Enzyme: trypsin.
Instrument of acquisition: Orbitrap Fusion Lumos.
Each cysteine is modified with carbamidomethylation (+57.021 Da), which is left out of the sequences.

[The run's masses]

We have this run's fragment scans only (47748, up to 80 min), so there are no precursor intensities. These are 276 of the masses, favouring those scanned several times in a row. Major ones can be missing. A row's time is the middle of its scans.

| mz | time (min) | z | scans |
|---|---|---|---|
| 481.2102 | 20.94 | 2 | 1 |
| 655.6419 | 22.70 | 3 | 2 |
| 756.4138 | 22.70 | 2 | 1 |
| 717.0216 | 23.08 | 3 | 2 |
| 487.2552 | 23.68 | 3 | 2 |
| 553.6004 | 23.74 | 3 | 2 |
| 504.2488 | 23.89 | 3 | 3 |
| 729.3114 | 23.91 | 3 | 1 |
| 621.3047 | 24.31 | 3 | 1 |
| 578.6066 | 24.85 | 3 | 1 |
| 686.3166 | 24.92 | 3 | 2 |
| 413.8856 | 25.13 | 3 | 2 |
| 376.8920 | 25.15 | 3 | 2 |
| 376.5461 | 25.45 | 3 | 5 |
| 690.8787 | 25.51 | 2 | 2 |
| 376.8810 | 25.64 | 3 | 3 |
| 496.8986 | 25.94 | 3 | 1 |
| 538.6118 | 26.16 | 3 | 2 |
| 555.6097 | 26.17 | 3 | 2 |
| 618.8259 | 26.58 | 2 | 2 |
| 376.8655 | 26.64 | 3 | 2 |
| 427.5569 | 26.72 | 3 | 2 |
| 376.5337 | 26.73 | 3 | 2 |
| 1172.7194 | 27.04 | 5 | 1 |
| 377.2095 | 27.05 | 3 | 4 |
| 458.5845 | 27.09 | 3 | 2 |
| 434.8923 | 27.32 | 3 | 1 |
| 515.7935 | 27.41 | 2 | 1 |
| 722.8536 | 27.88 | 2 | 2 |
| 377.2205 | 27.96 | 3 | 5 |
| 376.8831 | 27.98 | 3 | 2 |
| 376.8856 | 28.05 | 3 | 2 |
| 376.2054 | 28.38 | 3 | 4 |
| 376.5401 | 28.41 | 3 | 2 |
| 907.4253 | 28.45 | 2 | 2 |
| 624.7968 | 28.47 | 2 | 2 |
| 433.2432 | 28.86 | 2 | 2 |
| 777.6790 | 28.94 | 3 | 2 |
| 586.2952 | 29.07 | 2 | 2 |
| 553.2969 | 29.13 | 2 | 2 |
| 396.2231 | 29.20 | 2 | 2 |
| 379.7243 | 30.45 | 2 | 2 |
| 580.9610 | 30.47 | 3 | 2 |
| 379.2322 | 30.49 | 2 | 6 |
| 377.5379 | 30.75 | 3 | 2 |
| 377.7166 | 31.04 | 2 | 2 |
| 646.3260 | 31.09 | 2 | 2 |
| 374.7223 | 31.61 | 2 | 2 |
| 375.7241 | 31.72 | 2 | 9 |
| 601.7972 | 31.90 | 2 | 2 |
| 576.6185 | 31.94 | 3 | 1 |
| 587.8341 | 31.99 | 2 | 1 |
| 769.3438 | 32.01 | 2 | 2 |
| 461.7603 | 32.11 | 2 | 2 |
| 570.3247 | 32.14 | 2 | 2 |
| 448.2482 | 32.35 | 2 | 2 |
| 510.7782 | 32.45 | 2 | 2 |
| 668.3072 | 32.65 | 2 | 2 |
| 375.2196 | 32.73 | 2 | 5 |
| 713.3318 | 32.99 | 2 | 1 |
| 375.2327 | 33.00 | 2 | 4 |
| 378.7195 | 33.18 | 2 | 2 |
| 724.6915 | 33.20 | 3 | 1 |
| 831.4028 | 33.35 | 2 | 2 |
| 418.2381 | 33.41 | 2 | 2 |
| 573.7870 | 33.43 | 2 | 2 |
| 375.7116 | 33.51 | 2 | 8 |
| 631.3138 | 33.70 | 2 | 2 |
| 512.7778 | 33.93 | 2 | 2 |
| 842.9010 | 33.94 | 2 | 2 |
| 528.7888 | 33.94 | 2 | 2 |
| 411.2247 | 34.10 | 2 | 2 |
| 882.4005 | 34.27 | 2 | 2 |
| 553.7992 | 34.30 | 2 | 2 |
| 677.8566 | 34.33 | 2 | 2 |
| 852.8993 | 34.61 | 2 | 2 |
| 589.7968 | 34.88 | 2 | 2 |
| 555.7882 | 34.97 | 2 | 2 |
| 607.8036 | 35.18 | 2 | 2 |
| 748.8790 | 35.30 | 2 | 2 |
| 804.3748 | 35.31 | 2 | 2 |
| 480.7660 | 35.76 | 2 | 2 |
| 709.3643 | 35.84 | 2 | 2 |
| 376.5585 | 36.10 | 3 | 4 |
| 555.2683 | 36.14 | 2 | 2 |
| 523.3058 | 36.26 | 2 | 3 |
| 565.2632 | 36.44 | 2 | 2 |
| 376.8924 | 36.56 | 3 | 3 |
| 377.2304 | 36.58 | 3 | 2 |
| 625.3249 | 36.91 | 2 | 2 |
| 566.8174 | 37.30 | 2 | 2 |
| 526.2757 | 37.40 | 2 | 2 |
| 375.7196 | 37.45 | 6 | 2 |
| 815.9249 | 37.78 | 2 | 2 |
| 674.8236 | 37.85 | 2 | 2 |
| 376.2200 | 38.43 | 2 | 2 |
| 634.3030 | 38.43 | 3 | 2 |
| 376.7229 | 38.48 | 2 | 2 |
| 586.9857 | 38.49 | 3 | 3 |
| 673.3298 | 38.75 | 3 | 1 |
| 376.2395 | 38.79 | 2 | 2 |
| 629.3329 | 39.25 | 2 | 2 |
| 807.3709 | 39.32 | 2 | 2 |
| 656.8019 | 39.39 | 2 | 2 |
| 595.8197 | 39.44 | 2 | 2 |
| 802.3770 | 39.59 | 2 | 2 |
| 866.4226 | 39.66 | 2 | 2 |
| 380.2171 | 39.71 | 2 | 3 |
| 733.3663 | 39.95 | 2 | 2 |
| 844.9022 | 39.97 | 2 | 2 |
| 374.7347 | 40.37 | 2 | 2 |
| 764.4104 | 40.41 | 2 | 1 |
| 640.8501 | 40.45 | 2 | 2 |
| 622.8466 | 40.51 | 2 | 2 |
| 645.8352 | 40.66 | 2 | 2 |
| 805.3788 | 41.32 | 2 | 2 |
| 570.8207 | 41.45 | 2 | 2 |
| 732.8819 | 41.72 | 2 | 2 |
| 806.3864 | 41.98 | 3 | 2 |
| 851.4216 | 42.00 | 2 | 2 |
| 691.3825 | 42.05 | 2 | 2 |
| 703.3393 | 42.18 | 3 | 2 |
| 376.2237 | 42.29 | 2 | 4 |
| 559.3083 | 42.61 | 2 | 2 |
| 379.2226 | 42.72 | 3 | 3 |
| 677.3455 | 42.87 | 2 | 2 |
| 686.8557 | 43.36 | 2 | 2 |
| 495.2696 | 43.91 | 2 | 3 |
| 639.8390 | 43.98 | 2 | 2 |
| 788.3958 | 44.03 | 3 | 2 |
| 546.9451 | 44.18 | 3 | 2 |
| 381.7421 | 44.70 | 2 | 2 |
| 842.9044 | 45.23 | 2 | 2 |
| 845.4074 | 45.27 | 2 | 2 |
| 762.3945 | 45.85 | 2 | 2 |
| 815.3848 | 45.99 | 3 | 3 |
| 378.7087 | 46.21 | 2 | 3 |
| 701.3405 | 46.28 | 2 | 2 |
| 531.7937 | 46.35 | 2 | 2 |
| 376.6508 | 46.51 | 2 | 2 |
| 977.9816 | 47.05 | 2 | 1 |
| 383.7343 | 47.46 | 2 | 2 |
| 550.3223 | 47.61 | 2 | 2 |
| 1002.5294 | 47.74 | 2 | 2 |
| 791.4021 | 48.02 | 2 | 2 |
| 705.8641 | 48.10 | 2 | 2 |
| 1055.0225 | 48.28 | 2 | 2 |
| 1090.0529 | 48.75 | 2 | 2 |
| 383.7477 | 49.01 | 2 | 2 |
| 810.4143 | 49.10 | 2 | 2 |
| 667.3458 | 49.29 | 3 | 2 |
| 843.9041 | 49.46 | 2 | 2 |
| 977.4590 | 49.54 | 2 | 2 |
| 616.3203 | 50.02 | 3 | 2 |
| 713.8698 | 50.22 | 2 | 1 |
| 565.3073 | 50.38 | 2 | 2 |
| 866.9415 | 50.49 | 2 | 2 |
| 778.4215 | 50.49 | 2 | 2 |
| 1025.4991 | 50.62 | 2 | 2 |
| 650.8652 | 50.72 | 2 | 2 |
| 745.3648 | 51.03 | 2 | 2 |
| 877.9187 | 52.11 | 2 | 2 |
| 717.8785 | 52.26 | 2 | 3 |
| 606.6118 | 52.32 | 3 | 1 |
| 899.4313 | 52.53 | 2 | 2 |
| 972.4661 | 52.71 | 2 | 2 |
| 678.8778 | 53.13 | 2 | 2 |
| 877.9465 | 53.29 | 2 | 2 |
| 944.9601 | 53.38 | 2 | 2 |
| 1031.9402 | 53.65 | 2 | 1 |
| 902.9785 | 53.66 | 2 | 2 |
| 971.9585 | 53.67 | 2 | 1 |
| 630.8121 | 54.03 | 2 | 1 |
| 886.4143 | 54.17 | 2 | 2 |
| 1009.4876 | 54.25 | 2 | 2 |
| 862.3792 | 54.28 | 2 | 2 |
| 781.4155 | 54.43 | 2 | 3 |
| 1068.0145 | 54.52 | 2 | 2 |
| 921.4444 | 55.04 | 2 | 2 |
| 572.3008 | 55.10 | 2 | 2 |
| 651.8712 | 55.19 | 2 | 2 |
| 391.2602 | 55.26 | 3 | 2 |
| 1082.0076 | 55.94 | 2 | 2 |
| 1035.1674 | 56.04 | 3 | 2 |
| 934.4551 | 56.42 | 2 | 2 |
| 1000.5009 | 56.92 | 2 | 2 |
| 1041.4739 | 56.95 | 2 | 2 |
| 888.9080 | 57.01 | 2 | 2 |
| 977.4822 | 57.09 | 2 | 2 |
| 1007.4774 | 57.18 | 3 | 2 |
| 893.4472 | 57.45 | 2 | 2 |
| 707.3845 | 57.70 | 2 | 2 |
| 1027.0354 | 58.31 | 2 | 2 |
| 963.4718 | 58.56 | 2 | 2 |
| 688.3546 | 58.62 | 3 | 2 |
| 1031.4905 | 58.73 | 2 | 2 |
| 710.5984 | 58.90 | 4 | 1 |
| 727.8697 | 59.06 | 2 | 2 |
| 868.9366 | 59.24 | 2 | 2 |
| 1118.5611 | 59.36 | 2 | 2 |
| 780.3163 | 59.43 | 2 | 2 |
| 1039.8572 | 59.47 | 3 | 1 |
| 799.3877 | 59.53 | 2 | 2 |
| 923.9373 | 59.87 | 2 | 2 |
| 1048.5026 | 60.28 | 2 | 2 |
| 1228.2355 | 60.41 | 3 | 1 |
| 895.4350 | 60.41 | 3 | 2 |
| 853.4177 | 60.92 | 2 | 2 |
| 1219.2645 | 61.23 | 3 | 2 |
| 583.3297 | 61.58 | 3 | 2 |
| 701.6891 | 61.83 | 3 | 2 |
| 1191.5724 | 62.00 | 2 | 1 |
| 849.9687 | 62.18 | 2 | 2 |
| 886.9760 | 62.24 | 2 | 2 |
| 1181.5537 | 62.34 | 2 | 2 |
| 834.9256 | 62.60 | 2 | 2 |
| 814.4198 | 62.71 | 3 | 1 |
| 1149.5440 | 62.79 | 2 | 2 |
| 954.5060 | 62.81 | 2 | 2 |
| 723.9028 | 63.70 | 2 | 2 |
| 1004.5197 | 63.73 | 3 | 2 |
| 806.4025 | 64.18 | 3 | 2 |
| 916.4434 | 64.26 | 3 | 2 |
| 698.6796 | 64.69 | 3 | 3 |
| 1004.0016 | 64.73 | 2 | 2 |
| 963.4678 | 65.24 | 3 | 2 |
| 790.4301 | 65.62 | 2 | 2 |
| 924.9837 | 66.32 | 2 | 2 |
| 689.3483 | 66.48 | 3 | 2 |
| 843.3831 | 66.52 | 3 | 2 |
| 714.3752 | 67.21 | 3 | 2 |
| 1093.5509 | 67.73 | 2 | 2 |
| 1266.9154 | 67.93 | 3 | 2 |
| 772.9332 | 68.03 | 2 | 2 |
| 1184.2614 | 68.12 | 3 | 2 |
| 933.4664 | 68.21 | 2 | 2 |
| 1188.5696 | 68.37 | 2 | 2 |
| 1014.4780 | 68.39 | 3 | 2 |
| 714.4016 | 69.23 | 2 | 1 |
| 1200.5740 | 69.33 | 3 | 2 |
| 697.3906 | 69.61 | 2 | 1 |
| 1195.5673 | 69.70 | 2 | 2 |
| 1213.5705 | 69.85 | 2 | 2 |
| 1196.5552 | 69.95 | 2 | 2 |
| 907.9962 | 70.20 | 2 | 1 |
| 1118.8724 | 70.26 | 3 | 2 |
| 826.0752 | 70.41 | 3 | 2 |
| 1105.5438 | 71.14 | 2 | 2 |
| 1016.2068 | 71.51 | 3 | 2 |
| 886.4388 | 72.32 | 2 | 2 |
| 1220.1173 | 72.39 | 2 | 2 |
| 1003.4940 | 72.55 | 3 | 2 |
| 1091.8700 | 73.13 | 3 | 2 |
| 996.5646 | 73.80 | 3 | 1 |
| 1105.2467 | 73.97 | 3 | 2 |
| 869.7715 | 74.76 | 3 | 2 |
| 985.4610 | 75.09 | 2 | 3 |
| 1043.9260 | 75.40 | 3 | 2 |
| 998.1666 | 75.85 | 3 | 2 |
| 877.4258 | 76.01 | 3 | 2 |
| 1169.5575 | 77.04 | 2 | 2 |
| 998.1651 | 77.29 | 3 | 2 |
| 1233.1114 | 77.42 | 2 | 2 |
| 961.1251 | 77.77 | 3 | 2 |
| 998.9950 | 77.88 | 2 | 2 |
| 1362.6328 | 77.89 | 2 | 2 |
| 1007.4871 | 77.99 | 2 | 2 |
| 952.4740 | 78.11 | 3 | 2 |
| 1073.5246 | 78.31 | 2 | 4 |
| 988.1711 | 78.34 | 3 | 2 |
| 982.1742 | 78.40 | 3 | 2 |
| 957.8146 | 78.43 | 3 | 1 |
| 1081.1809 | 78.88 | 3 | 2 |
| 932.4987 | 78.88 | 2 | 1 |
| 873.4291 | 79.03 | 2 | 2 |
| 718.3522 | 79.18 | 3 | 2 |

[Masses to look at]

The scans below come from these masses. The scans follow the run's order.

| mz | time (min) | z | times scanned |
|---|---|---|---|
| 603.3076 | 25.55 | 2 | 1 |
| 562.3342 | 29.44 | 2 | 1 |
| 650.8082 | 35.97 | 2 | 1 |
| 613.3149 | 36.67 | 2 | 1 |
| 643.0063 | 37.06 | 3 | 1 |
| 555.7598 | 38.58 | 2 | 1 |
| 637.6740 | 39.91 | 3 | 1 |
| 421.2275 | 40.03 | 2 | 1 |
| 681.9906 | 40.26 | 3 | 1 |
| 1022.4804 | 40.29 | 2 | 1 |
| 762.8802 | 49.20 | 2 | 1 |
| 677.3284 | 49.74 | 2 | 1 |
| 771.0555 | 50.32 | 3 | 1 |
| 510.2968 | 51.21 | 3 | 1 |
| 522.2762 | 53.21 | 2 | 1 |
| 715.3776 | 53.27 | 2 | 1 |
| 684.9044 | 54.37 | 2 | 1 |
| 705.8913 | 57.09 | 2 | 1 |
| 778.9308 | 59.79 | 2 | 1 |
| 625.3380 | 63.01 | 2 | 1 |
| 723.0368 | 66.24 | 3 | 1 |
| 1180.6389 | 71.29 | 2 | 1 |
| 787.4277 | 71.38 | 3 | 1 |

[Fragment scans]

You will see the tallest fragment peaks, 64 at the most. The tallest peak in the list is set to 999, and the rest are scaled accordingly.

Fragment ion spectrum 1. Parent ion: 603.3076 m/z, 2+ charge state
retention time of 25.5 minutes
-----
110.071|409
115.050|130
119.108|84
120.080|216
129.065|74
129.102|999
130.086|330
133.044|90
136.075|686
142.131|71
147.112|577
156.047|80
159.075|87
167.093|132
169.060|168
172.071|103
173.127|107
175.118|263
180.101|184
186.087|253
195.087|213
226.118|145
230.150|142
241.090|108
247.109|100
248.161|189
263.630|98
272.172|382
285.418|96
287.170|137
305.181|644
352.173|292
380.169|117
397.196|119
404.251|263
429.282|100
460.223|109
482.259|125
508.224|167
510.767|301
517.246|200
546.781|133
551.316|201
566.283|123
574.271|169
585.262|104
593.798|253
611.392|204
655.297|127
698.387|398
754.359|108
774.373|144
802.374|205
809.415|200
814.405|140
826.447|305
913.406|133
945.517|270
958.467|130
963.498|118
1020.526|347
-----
Peaks accounted for: y1 +K at 147.112, y2 +T at 248.161, y3 +G at 305.181, y4 +V at 404.251, y5 +F at 551.316, y6 +F at 698.387, y7 +Q at 826.447, y8 +H at 963.498, y8^2 at 482.259, y9 +G at 1020.526, y9^2 at 510.767, b2 +GQ at 186.087, b4 +GH at 380.169, b5 +Q at 508.224, b6 +F at 655.297, b7 +F at 802.374, b9 +VG at 958.467, y1-H2O at 129.102, y1-NH3 at 130.086, y2-H2O at 230.150, y3-H2O at 287.170, y7-NH3 at 809.415, y10-NH3^2 at 566.283, b2-NH3 at 169.060, a4 at 352.173, a7 at 774.373, GT internal at 159.075, GH-CO internal at 167.093, GH internal at 195.087, Imm-H at 110.071, Imm-F at 120.080
Peptide: GQGHQFFVGTK 99%

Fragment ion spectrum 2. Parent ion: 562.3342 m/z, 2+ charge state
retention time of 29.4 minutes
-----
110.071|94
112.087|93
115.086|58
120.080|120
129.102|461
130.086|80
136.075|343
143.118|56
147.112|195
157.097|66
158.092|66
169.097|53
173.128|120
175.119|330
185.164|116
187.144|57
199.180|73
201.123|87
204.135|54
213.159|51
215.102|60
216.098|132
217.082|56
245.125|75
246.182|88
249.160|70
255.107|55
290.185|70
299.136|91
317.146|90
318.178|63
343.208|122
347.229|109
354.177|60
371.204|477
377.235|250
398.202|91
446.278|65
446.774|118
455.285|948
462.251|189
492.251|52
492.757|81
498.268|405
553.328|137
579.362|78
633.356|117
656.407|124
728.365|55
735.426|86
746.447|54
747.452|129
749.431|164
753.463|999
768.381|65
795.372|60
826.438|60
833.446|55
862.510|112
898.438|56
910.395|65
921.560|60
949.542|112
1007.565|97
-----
Peaks accounted for: y1 +R at 175.119, y4 +ALS at 446.278, y6 +PI at 656.407, y7 +P at 753.463, y7^2 at 377.235, y8^2 +R at 455.285, b2 +VN[Deamidated] at 215.102, b3 +R at 371.204, b7 at 749.431, b8 +L at 862.510, b9 +S at 949.542, y1-NH3 at 158.092, y2-NH3 at 245.125, y8-NH3^2 at 446.774, y9-NH3 at 1007.565, b3-NH3 at 354.177, a3 at 343.208, p-H2O^2 at 553.328, LS-CO internal at 173.128, LS internal at 201.123, Imm-R-NH3 at 112.087
Peptide: VN[Deamidated]RPPIALSR 99%

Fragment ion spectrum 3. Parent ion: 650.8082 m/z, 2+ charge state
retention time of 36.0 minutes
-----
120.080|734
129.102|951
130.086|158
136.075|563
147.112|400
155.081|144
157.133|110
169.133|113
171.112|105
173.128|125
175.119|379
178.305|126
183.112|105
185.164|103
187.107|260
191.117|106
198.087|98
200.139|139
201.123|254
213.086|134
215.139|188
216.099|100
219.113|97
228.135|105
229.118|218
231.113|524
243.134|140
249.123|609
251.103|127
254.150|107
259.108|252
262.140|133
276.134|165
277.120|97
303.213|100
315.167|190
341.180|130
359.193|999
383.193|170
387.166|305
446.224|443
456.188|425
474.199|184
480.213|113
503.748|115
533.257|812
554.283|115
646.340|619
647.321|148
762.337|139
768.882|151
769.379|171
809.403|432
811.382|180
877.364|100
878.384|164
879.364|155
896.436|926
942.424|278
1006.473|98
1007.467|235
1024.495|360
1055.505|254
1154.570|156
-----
Peaks accounted for: y1 +K at 147.112, y2 +D at 262.140, y3 +P at 359.193, y4 +S at 446.224, y5 +S at 533.257, y6 +I at 646.340, y7 +Y at 809.403, y8 +S at 896.436, y9 +Q at 1024.495, b2 +EF at 277.120, b8 at 942.424, y1-H2O at 129.102, y1-NH3 at 130.086, y3-H2O at 341.180, y9-NH3 at 1007.467, y9-H2O^2 at 503.748, b2-H2O at 259.108, b3-H2O at 387.166, b4-H2O at 474.199, a2 at 249.123, IS-CO internal at 173.128, IS-H2O internal at 183.112, QS-H2O internal at 198.087, IS internal at 201.123, PD internal at 213.086, QS internal at 216.099, SY internal at 251.103, FQ internal at 276.134, Imm-F at 120.080, Imm-Y at 136.075
Peptide: EFQSYISSPDK 99%

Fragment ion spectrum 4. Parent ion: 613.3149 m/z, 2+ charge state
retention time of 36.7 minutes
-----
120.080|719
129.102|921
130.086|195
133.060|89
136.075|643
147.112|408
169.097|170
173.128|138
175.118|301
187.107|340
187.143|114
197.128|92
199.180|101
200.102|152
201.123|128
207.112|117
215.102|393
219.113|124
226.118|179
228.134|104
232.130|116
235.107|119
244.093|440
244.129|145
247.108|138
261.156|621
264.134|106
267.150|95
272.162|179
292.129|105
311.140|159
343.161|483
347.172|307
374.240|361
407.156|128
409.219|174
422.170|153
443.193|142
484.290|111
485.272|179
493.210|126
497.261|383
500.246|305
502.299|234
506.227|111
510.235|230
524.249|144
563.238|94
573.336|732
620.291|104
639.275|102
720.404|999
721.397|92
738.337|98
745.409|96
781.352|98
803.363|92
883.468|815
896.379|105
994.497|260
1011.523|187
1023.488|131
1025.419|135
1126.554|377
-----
Peaks accounted for: y1 +K at 147.112, y2 +N at 261.156, y3 +I at 374.240, y4 +Q at 502.299, y5 +A at 573.336, y6 +F at 720.404, y7 +Y at 883.468, y8 +Q at 1011.523, y9 +D at 1126.554, b2 +VD at 215.102, b3 +Q at 343.161, b4 +Y at 506.227, y1-H2O at 129.102, y1-NH3 at 130.086, y2-NH3 at 244.129, y4-H2O at 484.290, y4-NH3 at 485.272, y8-NH3 at 994.497, a2 at 187.107, AQ internal at 200.102, FA internal at 219.113, IN internal at 228.134, DQ internal at 244.093, QY-CO internal at 264.134, QY internal at 292.129, YF internal at 311.140, FAQ internal at 347.172, DQY internal at 407.156, QYFA internal at 510.235, Imm-F at 120.080, Imm-Y at 136.075
Peptide: VDQYFAQINK 99%

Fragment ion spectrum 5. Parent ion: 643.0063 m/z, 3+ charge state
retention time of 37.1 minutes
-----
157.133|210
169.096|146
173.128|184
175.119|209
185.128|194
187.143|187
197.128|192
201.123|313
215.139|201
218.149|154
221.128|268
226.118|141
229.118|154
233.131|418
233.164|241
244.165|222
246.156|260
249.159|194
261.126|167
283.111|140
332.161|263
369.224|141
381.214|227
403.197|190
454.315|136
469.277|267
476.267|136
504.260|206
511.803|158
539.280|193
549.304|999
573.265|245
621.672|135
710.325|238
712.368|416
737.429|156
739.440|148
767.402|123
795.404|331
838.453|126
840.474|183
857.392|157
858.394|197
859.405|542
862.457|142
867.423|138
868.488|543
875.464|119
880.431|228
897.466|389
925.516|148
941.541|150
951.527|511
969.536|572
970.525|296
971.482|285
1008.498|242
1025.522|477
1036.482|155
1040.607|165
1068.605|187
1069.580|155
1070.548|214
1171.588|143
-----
Peaks accounted for: y2 +AK at 218.149, y3 +Y at 381.214, y5 +PA at 549.304, y6 +Y at 712.368, y7 +M[Oxidation] at 859.405, b2 +IA at 185.128, b4 +IR at 454.315, b7 +PTS at 739.440, b8 +E at 868.488, b9 +T at 969.536, b10 +V at 1068.605, y2-NH3 at 201.123, y7-CH4SO at 795.404, b9-H2O at 951.527, b9-H2O^2 at 476.267, a2 at 157.133, a9 at 941.541, a10 at 1040.607, p-CH4SO^3 at 621.672, YPA internal at 332.161, PAYA internal at 403.197
Peptide: IAIRPTSETVM[Oxidation]YPAYAK 99%

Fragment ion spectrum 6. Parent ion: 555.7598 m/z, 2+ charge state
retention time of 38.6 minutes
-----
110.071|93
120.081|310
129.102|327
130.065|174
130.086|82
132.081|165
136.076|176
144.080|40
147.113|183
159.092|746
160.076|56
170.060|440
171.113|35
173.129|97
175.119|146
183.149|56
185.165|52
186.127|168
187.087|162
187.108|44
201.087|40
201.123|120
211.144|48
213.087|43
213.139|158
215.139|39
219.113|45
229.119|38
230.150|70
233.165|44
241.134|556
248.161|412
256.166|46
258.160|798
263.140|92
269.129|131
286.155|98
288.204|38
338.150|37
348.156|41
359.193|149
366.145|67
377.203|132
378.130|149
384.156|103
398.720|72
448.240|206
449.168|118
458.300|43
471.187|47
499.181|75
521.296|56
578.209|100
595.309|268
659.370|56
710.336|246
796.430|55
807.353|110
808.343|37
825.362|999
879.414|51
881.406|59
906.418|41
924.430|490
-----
Peaks accounted for: y1 +K at 147.113, y2 +T at 248.161, y3 +E at 377.203, y4 +A at 448.240, y5 +F at 595.309, y6 +N[Deamidated] at 710.336, y7 +D at 825.362, y8 +V at 924.430, b2 +WV at 286.155, y1-H2O at 129.102, y1-NH3 at 130.086, y2-H2O at 230.150, y3-H2O at 359.193, y7-H2O at 807.353, y7-NH3 at 808.343, y8-H2O at 906.418, b4-NH3 at 499.181, a2 at 258.160, AE internal at 201.087, FA internal at 219.113, FAE internal at 348.156, DN[Deamidated]F internal at 378.130, DN[Deamidated]FA internal at 449.168, Imm-F at 120.081, Imm-W at 159.092
Peptide: WVDN[Deamidated]FAETK 99%

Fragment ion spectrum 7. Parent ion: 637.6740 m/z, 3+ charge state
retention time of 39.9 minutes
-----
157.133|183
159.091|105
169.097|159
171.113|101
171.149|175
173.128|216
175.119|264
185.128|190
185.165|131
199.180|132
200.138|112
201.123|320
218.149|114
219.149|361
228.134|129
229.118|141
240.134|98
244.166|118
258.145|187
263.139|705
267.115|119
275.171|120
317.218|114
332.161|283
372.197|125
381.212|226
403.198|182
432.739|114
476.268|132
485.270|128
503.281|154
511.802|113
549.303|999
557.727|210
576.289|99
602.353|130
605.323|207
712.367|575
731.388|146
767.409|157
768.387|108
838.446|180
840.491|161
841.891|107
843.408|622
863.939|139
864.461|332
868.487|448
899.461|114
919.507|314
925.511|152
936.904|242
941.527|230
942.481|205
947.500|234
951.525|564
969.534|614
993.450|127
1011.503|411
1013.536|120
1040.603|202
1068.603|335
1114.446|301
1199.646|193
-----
Relative to scan 5, the neutral mass is about 16.00 Da lighter. The peaks in common include that scan's b2, b8, b9, b10, y2, y3, y5 and y6. Shifted by that mass: scan 5's y7 to 843.408.
Peaks accounted for: y2 +AK at 218.149, y3 +Y at 381.212, y5 +PA at 549.303, y6 +Y at 712.367, y7 +M at 843.408, y8 +V at 942.481, y15^2 at 863.939, y16^2 +A at 899.461, b2 +IA at 185.128, b8 at 868.487, b9 +T at 969.534, b9^2 at 485.270, b10 +V at 1068.603, b11 +M at 1199.646, y2-H2O at 200.138, y2-NH3 at 201.123, b4-NH3^2 at 219.149, b9-H2O at 951.525, b9-H2O^2 at 476.268, a2 at 157.133, a8 at 840.491, a10 at 1040.603, PA internal at 169.097, TVM internal at 332.161, PAYA internal at 403.198
Peptide: IAIRPTSETVMYPAYAK 99%

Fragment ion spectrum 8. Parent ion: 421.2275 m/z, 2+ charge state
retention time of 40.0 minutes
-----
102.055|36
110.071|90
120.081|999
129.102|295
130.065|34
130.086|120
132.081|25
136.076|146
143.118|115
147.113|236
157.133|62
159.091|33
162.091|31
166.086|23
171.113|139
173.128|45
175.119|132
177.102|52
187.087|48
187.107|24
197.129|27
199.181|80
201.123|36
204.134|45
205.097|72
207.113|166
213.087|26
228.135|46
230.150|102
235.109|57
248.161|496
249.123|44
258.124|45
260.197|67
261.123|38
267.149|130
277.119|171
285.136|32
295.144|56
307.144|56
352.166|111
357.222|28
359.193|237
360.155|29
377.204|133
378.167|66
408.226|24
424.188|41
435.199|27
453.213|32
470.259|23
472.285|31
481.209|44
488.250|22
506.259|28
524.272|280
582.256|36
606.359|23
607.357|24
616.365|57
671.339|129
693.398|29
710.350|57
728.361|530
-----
Peaks accounted for: y1 +K at 147.113, y2 +T at 248.161, y3 +E at 377.204, y4 +F at 524.272, y5 +F at 671.339, y6 +G at 728.361, b2 +LG at 171.113, y1-H2O at 129.102, y1-NH3 at 130.086, y2-H2O at 230.150, y3-H2O at 359.193, y4-H2O at 506.259, y6-H2O at 710.350, a2 at 143.118, GF-CO internal at 177.102, GF internal at 205.097, FE-CO internal at 249.123, FF-CO internal at 267.149, FE internal at 277.119, FF internal at 295.144, GFF internal at 352.166, FET-H2O internal at 360.155, FET internal at 378.167, FFE internal at 424.188, GFFE internal at 481.209, Imm-E at 102.055, Imm-F at 120.081
Peptide: LGFFETK 98%

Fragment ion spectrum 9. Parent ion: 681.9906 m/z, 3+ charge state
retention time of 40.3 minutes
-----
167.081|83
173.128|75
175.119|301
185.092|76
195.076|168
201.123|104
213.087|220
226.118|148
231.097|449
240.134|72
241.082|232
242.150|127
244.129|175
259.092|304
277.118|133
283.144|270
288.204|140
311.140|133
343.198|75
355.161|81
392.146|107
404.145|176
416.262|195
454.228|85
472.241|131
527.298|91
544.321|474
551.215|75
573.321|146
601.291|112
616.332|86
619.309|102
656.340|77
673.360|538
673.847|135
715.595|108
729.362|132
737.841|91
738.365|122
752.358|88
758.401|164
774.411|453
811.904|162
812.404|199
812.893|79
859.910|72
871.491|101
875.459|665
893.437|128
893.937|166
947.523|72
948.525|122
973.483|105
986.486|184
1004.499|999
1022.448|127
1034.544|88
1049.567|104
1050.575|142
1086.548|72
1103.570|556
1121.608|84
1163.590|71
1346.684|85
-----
Peaks accounted for: y1 +R at 175.119, y2 +I at 288.204, y3 +Q at 416.262, y4 +Q at 544.321, y5 +E at 673.360, y6 +T at 774.411, y7 +T at 875.459, y8 +E at 1004.499, y9 +V at 1103.570, y10^2 +K at 616.332, y11 +D at 1346.684, y11^2 at 673.847, y12^2 +E at 738.365, y13^2 +F at 811.904, y14^2 +Y at 893.437, b2 +EE at 259.092, y4-NH3 at 527.298, y5-NH3 at 656.340, y8-H2O at 986.486, y9-NH3 at 1086.548, y12-H2O^2 at 729.362, b2-H2O at 241.082, b3-H2O at 404.145, b4-H2O at 551.215, b8-H2O at 1022.448, a2 at 231.097, QI internal at 242.150, DK internal at 244.129, FE internal at 277.118, YF-CO internal at 283.144, YF internal at 311.140, DKV internal at 343.198, FED internal at 392.146, EDKV internal at 472.241, y13^2 isotope at 812.404, y14^2 isotope at 893.937
Peptide: EEYFEDKVETTEQQIR 99%
Another precursor seems to contribute: LSEYLANPTLDK (2+, m/z 682.36): b2 at 201.123, y5 at 573.321, y7 at 758.401, y8 at 871.491, y9 at 1034.544, y10 at 1163.590

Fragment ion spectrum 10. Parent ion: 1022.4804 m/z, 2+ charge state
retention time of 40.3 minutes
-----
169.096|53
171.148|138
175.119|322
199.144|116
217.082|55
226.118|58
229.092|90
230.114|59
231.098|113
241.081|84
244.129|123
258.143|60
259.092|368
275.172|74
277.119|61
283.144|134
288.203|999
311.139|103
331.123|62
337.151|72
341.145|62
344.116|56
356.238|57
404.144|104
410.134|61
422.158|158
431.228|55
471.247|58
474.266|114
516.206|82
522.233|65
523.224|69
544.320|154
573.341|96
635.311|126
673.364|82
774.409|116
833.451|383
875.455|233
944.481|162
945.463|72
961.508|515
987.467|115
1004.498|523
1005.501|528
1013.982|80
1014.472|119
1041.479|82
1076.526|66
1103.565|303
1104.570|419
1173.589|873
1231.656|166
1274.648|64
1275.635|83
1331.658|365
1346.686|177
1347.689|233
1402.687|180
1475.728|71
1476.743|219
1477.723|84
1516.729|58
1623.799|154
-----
Same neutral mass as scan 9, at another charge and at about the same time. Shared peaks include that scan's y2, y4, y5, y6, y7, y8, y9 and y11.
Peaks accounted for: y1 +R at 175.119, y2 +I at 288.203, y4 +QQ at 544.320, y5 +E at 673.364, y6 +T at 774.409, y7 +T at 875.455, y8 +E at 1004.498, y9 +V at 1103.565, y10 +K at 1231.656, y11 +D at 1346.686, y12 +E at 1475.728, b2 +EE at 259.092, b3 +Y at 422.158, y8-NH3 at 987.467, b2-H2O at 241.081, b3-H2O at 404.144, a2 at 231.098, y8 isotope at 1005.501, y11 isotope at 1347.689
Peptide: EEYFEDKVETTEQQIR 99%

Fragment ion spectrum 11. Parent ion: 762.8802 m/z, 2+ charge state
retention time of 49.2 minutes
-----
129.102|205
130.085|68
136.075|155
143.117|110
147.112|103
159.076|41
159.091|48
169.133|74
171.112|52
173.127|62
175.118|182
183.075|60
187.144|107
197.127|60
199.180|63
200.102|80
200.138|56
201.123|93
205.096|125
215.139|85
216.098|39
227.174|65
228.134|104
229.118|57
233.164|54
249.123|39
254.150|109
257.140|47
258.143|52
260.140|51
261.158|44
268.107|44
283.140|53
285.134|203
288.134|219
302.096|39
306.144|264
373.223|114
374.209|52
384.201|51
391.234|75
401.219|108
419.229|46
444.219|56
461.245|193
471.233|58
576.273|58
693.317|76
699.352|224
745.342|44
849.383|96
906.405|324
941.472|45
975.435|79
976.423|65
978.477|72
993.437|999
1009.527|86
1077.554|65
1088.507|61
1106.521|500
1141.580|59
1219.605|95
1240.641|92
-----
Peaks accounted for: y1 +R at 175.118, y4 +NTA at 461.245, y5 +D at 576.273, y7 +SW at 849.383, y8 +G at 906.405, y9 +S at 993.437, y10 +L at 1106.521, y11 +L at 1219.605, b2 +FG at 205.096, b3 +T at 306.144, b4 +L at 419.229, y4-NH3 at 444.219, y9-H2O at 975.435, y10-H2O at 1088.507, b3-H2O at 288.134, b4-H2O at 401.219, a4 at 391.234, GT internal at 159.076, LS-CO internal at 173.127, TL-CO internal at 187.144, TL-H2O internal at 197.127, LL-CO internal at 199.180, LS internal at 201.123, TL internal at 215.139, NT internal at 216.098, LL internal at 227.174, LSG internal at 258.143, Imm-W at 159.091
Peptide: FGTLLSGSWDNTAR 99%

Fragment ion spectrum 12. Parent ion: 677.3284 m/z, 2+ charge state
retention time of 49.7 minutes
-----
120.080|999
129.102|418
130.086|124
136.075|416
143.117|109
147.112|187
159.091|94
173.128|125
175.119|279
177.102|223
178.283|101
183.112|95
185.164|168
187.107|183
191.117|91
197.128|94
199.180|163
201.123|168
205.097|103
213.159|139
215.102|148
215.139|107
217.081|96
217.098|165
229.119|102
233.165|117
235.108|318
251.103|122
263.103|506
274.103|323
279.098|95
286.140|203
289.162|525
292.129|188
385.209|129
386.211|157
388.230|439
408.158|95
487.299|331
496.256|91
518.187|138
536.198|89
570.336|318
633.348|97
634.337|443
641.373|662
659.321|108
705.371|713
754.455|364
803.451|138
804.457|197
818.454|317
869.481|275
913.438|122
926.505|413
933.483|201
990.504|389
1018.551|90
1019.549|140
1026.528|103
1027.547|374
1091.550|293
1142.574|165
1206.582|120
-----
Peaks accounted for: y1 +R at 175.119, y3 +GG at 289.162, y4 +V at 388.230, y5 +V at 487.299, y6 +M[Oxidation] at 634.337, y7 +A at 705.371, y8 +L at 818.454, y9 +N[Deamidated] at 933.483, y10 +G at 990.504, y11 +T at 1091.550, y12 +D at 1206.582, b2 +FD at 263.103, b5 +TGN[Deamidated] at 536.198, y6-CH4SO at 570.336, y7-CH4SO at 641.373, y8-CH4SO at 754.455, y9-CH4SO at 869.481, y10-CH4SO at 926.505, y11-CH4SO at 1027.547, y12-CH4SO at 1142.574, b5-H2O at 518.187, a2 at 235.108, N[Deamidated]L-CO internal at 201.123, DT internal at 217.081, N[Deamidated]L internal at 229.119, DTG internal at 274.103, GN[Deamidated]L internal at 286.140, Imm-F at 120.080
Peptide: FDTGN[Deamidated]LAM[Oxidation]VVGGR 99%

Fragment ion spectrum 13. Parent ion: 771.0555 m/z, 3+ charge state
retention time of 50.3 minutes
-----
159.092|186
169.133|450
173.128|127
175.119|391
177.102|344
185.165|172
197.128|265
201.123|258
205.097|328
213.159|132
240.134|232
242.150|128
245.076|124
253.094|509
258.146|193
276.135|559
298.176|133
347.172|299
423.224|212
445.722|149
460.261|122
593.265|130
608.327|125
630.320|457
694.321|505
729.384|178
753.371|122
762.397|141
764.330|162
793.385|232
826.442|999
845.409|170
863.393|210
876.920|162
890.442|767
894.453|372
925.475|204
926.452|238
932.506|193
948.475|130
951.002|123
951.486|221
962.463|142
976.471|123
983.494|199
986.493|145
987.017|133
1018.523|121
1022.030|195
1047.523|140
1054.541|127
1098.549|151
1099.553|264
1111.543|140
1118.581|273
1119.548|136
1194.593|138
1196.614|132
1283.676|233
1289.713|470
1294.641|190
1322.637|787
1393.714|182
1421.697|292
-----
Peaks accounted for: nothing assigned
Peptide: unknown

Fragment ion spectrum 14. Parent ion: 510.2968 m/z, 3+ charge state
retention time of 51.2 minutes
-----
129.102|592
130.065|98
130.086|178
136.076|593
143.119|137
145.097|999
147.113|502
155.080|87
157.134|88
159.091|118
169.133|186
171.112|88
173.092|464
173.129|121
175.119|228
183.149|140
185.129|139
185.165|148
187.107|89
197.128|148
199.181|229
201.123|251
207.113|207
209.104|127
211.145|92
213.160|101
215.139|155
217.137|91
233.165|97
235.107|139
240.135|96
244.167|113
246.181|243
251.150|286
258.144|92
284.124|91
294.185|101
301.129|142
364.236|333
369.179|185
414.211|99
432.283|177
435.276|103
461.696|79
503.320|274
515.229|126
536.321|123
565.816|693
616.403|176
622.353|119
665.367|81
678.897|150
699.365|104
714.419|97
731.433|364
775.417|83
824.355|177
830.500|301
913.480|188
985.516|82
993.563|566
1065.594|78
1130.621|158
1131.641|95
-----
Peaks accounted for: y1 +K at 147.113, y2 +V at 246.181, y3^2 +V at 173.129, y4 +S at 432.283, y5 +A at 503.320, y6 +I at 616.403, y7 +D at 731.433, y8 +V at 830.500, y9 +Y at 993.563, y10 +H at 1130.621, y10^2 at 565.816, y11^2 +L at 622.353, y12^2 +L at 678.897, y13^2 +A at 714.419, b2 +TA at 173.092, b5 +LLH at 536.321, b8 +YVD at 913.480, y1-H2O at 129.102, y1-NH3 at 130.086, b2-H2O at 155.080, a2 at 145.097, AL-CO internal at 157.134, AL internal at 185.129, SV internal at 187.107, ASV-H2O internal at 240.135, LH internal at 251.150, ASV internal at 258.144, HY internal at 301.129, LLH internal at 364.236, LHY internal at 414.211, HYVD internal at 515.229, Imm-Y at 136.076
Peptide: TALLHYVDIASVVK 99%

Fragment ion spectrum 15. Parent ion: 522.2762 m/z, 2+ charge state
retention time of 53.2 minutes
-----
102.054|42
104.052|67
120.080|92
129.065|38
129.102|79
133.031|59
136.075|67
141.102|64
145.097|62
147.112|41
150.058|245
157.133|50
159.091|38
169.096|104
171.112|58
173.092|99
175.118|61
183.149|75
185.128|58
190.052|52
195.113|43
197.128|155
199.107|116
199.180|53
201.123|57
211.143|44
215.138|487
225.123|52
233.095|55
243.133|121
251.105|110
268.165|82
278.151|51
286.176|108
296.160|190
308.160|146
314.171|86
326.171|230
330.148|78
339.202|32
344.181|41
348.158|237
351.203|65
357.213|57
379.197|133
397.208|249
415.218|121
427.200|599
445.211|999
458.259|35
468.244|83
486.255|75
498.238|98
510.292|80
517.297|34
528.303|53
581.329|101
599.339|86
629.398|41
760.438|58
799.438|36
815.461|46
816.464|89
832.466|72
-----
Peaks accounted for: y1 +M at 150.058, y2 +T at 251.105, y3 +P at 348.158, y4 +P at 445.211, b2 +EI at 243.133, b3 +T at 344.181, b4 +A at 415.218, b5 +L at 528.303, b6 +A at 599.339, y2-H2O at 233.095, y3-H2O at 330.148, y4-H2O at 427.200, y5-H2O at 498.238, b2-H2O at 225.123, b3-H2O at 326.171, b4-H2O at 397.208, b5-H2O at 510.292, b6-H2O at 581.329, a1 at 102.054, a2 at 215.138, AP-CO internal at 141.102, TA-CO internal at 145.097, AL-CO internal at 157.133, AP internal at 169.096, PT-CO internal at 171.112, TA internal at 173.092, AL internal at 185.128, PP internal at 195.113, PT internal at 199.107, ITA-H2O internal at 268.165, PPT-H2O internal at 278.151, ITA internal at 286.176, PPT internal at 296.160, TALA internal at 357.213, Imm-M at 104.052
Peptide: EITALAPPTM 99%

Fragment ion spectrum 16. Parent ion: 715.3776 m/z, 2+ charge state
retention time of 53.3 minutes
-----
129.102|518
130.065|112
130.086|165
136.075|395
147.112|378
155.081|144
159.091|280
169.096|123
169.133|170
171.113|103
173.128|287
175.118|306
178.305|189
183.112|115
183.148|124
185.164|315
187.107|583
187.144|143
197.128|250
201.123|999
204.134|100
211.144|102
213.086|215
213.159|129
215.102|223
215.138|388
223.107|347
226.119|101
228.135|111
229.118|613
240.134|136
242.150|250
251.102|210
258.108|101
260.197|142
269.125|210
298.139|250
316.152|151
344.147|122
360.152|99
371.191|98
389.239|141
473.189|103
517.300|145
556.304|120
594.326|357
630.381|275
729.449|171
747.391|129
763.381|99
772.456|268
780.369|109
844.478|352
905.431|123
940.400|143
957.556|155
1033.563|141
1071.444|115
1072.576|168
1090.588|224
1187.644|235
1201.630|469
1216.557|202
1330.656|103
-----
Peaks accounted for: nothing assigned
Peptide: no confident match

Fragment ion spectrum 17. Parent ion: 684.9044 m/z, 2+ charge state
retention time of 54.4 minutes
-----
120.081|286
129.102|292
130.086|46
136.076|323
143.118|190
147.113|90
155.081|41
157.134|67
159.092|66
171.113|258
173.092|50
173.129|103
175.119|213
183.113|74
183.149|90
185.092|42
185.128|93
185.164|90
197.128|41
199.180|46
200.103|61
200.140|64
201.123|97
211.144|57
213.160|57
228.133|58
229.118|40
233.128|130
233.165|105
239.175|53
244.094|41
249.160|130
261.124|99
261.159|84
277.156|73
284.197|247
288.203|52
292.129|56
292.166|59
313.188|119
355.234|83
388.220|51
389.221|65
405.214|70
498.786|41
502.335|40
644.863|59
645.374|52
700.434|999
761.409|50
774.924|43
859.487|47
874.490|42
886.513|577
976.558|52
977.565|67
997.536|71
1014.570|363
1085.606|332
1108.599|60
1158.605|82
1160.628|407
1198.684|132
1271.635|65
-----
Peaks accounted for: y1 +R at 175.119, y2 +I at 288.203, y6 at 700.434, y7 +W at 886.513, y8 +Q at 1014.570, y9 +A at 1085.606, y10 +L at 1198.684, b2 +AV at 171.113, b3 +L at 284.197, b4 +A at 355.234, y8-NH3 at 997.536, y8-H2O^2 at 498.786, a2 at 143.118, LA-CO internal at 157.134, PL-CO internal at 183.149, LA internal at 185.128, VL-CO internal at 185.164, AQ internal at 200.103, PL internal at 211.144, VL internal at 213.160, LAQ internal at 313.188, Imm-W at 159.092
Peptide: AVLAQWPLTTIR 99%

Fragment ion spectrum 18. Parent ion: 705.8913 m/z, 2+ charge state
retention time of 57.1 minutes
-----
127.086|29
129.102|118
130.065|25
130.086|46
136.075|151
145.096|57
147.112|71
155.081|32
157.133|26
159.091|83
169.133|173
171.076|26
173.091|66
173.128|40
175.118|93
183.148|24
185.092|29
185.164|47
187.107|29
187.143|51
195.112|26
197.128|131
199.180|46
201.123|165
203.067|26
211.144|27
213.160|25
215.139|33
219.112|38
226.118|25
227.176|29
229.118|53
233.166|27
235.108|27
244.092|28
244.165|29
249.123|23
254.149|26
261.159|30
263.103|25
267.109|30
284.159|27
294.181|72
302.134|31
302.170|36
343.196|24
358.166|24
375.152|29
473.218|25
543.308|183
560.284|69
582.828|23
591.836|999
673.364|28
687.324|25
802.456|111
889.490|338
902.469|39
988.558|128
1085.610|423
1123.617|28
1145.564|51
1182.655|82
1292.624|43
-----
Peaks accounted for: y1 +R at 175.118, y7 at 802.456, y8 +S at 889.490, y9 +V at 988.558, y10 +P at 1085.610, y10^2 at 543.308, y11 +P at 1182.655, y11^2 at 591.836, b2 +DL at 229.118, y11-H2O^2 at 582.828, a2 at 201.123, PV-CO internal at 169.133, LP-CO internal at 183.148, VS internal at 187.107, PP internal at 195.112, PV internal at 197.128, II-CO internal at 199.180, LP internal at 211.144, II internal at 227.176, PVS internal at 284.159, PPV internal at 294.181, Imm-W at 159.091
Peptide: DLPPVSGSIIWAR 99%

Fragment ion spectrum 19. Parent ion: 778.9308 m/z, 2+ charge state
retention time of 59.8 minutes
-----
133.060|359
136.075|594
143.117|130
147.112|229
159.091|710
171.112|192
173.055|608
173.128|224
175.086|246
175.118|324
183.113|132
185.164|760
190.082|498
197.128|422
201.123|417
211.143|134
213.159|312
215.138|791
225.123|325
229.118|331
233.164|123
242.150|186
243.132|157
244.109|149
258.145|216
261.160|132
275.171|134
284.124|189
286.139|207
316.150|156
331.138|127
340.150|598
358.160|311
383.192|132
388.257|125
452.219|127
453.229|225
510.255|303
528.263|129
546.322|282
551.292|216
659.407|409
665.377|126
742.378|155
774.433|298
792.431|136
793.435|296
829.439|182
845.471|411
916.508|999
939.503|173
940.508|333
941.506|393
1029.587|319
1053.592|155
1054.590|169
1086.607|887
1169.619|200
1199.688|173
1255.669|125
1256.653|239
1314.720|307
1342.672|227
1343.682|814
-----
Peaks accounted for: y1 +K at 147.112, y2 +Q at 275.171, y3 +L at 388.257, y5 +GT at 546.322, y6 +L at 659.407, y7 +D at 774.433, y8 +A at 845.471, y9 +A at 916.508, y10 +L at 1029.587, y11 +G at 1086.607, y12 +I at 1199.688, y13 +D at 1314.720, b2 +EI at 243.132, b3 +D at 358.160, b5 +IG at 528.263, y2-NH3 at 258.145, b2-H2O at 225.123, b3-H2O at 340.150, b4-H2O at 453.229, b5-H2O at 510.255, a2 at 215.138, IG-CO internal at 143.117, IG internal at 171.112, ID-CO internal at 201.123, ID internal at 229.118, LQ internal at 242.150, DIG internal at 286.139
Peptide: EIDIGLAADLGTLQK 99%

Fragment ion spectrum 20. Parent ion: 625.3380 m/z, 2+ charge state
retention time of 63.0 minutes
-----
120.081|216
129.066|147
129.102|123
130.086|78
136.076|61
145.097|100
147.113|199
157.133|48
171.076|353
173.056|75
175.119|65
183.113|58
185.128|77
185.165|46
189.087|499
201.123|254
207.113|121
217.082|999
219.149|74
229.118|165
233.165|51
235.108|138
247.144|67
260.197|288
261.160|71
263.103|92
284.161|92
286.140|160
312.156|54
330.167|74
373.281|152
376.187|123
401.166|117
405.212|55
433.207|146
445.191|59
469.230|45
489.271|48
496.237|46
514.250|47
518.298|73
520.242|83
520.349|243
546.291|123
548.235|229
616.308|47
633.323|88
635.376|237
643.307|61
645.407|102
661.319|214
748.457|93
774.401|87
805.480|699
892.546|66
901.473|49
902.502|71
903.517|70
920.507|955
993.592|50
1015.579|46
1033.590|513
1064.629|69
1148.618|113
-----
Peaks accounted for: nothing assigned
Peptide: none found

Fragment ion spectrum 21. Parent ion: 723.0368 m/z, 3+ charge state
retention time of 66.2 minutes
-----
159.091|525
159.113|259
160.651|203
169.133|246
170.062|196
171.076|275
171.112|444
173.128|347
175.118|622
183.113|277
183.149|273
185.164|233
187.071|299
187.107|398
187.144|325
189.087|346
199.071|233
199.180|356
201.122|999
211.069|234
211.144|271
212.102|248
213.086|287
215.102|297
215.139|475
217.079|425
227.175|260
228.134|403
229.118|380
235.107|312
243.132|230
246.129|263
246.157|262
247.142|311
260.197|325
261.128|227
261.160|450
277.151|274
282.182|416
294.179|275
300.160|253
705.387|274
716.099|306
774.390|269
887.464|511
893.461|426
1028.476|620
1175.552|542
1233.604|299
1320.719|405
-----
Peaks accounted for: nothing assigned
Peptide: unknown

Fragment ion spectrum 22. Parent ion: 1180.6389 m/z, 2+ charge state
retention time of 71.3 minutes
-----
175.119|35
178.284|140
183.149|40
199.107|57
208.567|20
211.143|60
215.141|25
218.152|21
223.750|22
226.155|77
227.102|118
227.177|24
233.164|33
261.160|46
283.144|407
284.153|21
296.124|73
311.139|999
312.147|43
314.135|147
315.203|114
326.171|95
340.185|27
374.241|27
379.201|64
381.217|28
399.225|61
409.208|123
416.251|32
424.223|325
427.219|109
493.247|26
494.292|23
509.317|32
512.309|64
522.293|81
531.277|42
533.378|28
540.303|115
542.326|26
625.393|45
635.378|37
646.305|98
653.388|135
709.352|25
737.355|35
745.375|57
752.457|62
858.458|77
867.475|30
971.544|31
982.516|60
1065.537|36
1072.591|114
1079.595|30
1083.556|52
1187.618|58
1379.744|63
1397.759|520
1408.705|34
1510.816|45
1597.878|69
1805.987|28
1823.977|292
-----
Peaks accounted for: y2 +KA at 218.152, y3 +P at 315.203, y4 +T at 416.251, y5 +D at 531.277, y6 +D at 646.305, y7 +V at 745.375, y8 +L at 858.458, y9 +L at 971.544, y10 +T at 1072.591, y11 +D at 1187.618, y13 +PL at 1397.759, y15 +SL at 1597.878, y17 +PE at 1823.977, b2 +YF at 311.139, b3 +I at 424.223, y4-NH3 at 399.225, y13-H2O at 1379.744, a2 at 283.144, LP-CO internal at 183.149, TP internal at 199.107, LP internal at 211.143, TL internal at 215.141, PK internal at 226.155, PE internal at 227.102, IL internal at 227.177, FI-CO internal at 233.164, FI internal at 261.160, PES-H2O internal at 296.124, PES internal at 314.135, PLD internal at 326.171, LPE internal at 340.185, LPES internal at 427.219, PLDTL internal at 540.303, PLDTLL internal at 653.388
Peptide: YFILPESLPLDTLLVDDTPKA 99%

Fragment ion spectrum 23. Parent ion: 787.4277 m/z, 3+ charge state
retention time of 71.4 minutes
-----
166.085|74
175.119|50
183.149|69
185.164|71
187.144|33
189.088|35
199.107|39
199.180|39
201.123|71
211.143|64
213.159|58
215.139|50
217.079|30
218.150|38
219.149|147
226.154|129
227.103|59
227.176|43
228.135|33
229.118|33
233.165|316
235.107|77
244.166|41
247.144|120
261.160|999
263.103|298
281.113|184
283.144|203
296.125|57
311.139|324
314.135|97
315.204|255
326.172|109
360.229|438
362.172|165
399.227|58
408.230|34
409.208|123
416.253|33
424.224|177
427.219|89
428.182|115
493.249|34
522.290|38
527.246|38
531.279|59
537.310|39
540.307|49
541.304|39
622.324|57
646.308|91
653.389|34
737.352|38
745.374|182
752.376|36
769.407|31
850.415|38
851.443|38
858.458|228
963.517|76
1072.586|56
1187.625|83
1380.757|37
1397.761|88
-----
The same neutral mass as scan 22, in a different charge state and at about the same time. The peaks in common include that scan's y4, y5, y6, y7, y8, y10, y11 and y13.
Peaks accounted for: y2 +KA at 218.150, y3 +P at 315.204, y4 +T at 416.253, y5 +D at 531.279, y6 +D at 646.308, y7 +V at 745.374, y8 +L at 858.458, y10 +TL at 1072.586, y11 +D at 1187.625, y13 +PL at 1397.761, b2 +YF at 311.139, b3 +I at 424.224, b4 +L at 537.310, b8 at 963.517, y2-NH3 at 201.123, y4-NH3 at 399.227, a2 at 283.144, PES-H2O internal at 296.125, PES internal at 314.135, PLD internal at 326.172, LPES internal at 427.219, PLDTL internal at 540.307, PLDTLL internal at 653.389
Peptide: YFILPESLPLDTLLVDDTPKA 99%

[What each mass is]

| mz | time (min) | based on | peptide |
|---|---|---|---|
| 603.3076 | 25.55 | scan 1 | GQGHQFFVGTK |
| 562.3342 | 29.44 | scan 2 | VN[Deamidated]RPPIALSR |
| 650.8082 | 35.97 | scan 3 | EFQSYISSPDK |
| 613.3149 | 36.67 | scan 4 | VDQYFAQINK |
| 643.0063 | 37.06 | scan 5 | IAIRPTSETVM[Oxidation]YPAYAK |
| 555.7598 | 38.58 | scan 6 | WVDN[Deamidated]FAETK |
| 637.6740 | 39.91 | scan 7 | IAIRPTSETVMYPAYAK |
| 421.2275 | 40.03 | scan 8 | LGFFETK |
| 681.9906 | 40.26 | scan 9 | EEYFEDKVETTEQQIR |
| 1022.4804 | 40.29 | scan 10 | EEYFEDKVETTEQQIR |
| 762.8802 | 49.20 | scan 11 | FGTLLSGSWDNTAR |
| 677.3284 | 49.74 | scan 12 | FDTGN[Deamidated]LAM[Oxidation]VVGGR |
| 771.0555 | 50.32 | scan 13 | not assigned |
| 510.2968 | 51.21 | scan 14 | TALLHYVDIASVVK |
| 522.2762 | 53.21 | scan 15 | EITALAPPTM |
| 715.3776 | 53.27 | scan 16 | not assigned |
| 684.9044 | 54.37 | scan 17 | AVLAQWPLTTIR |
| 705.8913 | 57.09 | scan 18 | DLPPVSGSIIWAR |
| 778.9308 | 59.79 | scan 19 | EIDIGLAADLGTLQK |
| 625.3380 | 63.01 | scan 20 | not assigned |
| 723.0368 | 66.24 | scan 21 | not assigned |
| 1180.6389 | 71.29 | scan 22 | YFILPESLPLDTLLVDDTPKA |
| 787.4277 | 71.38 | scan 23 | YFILPESLPLDTLLVDDTPKA |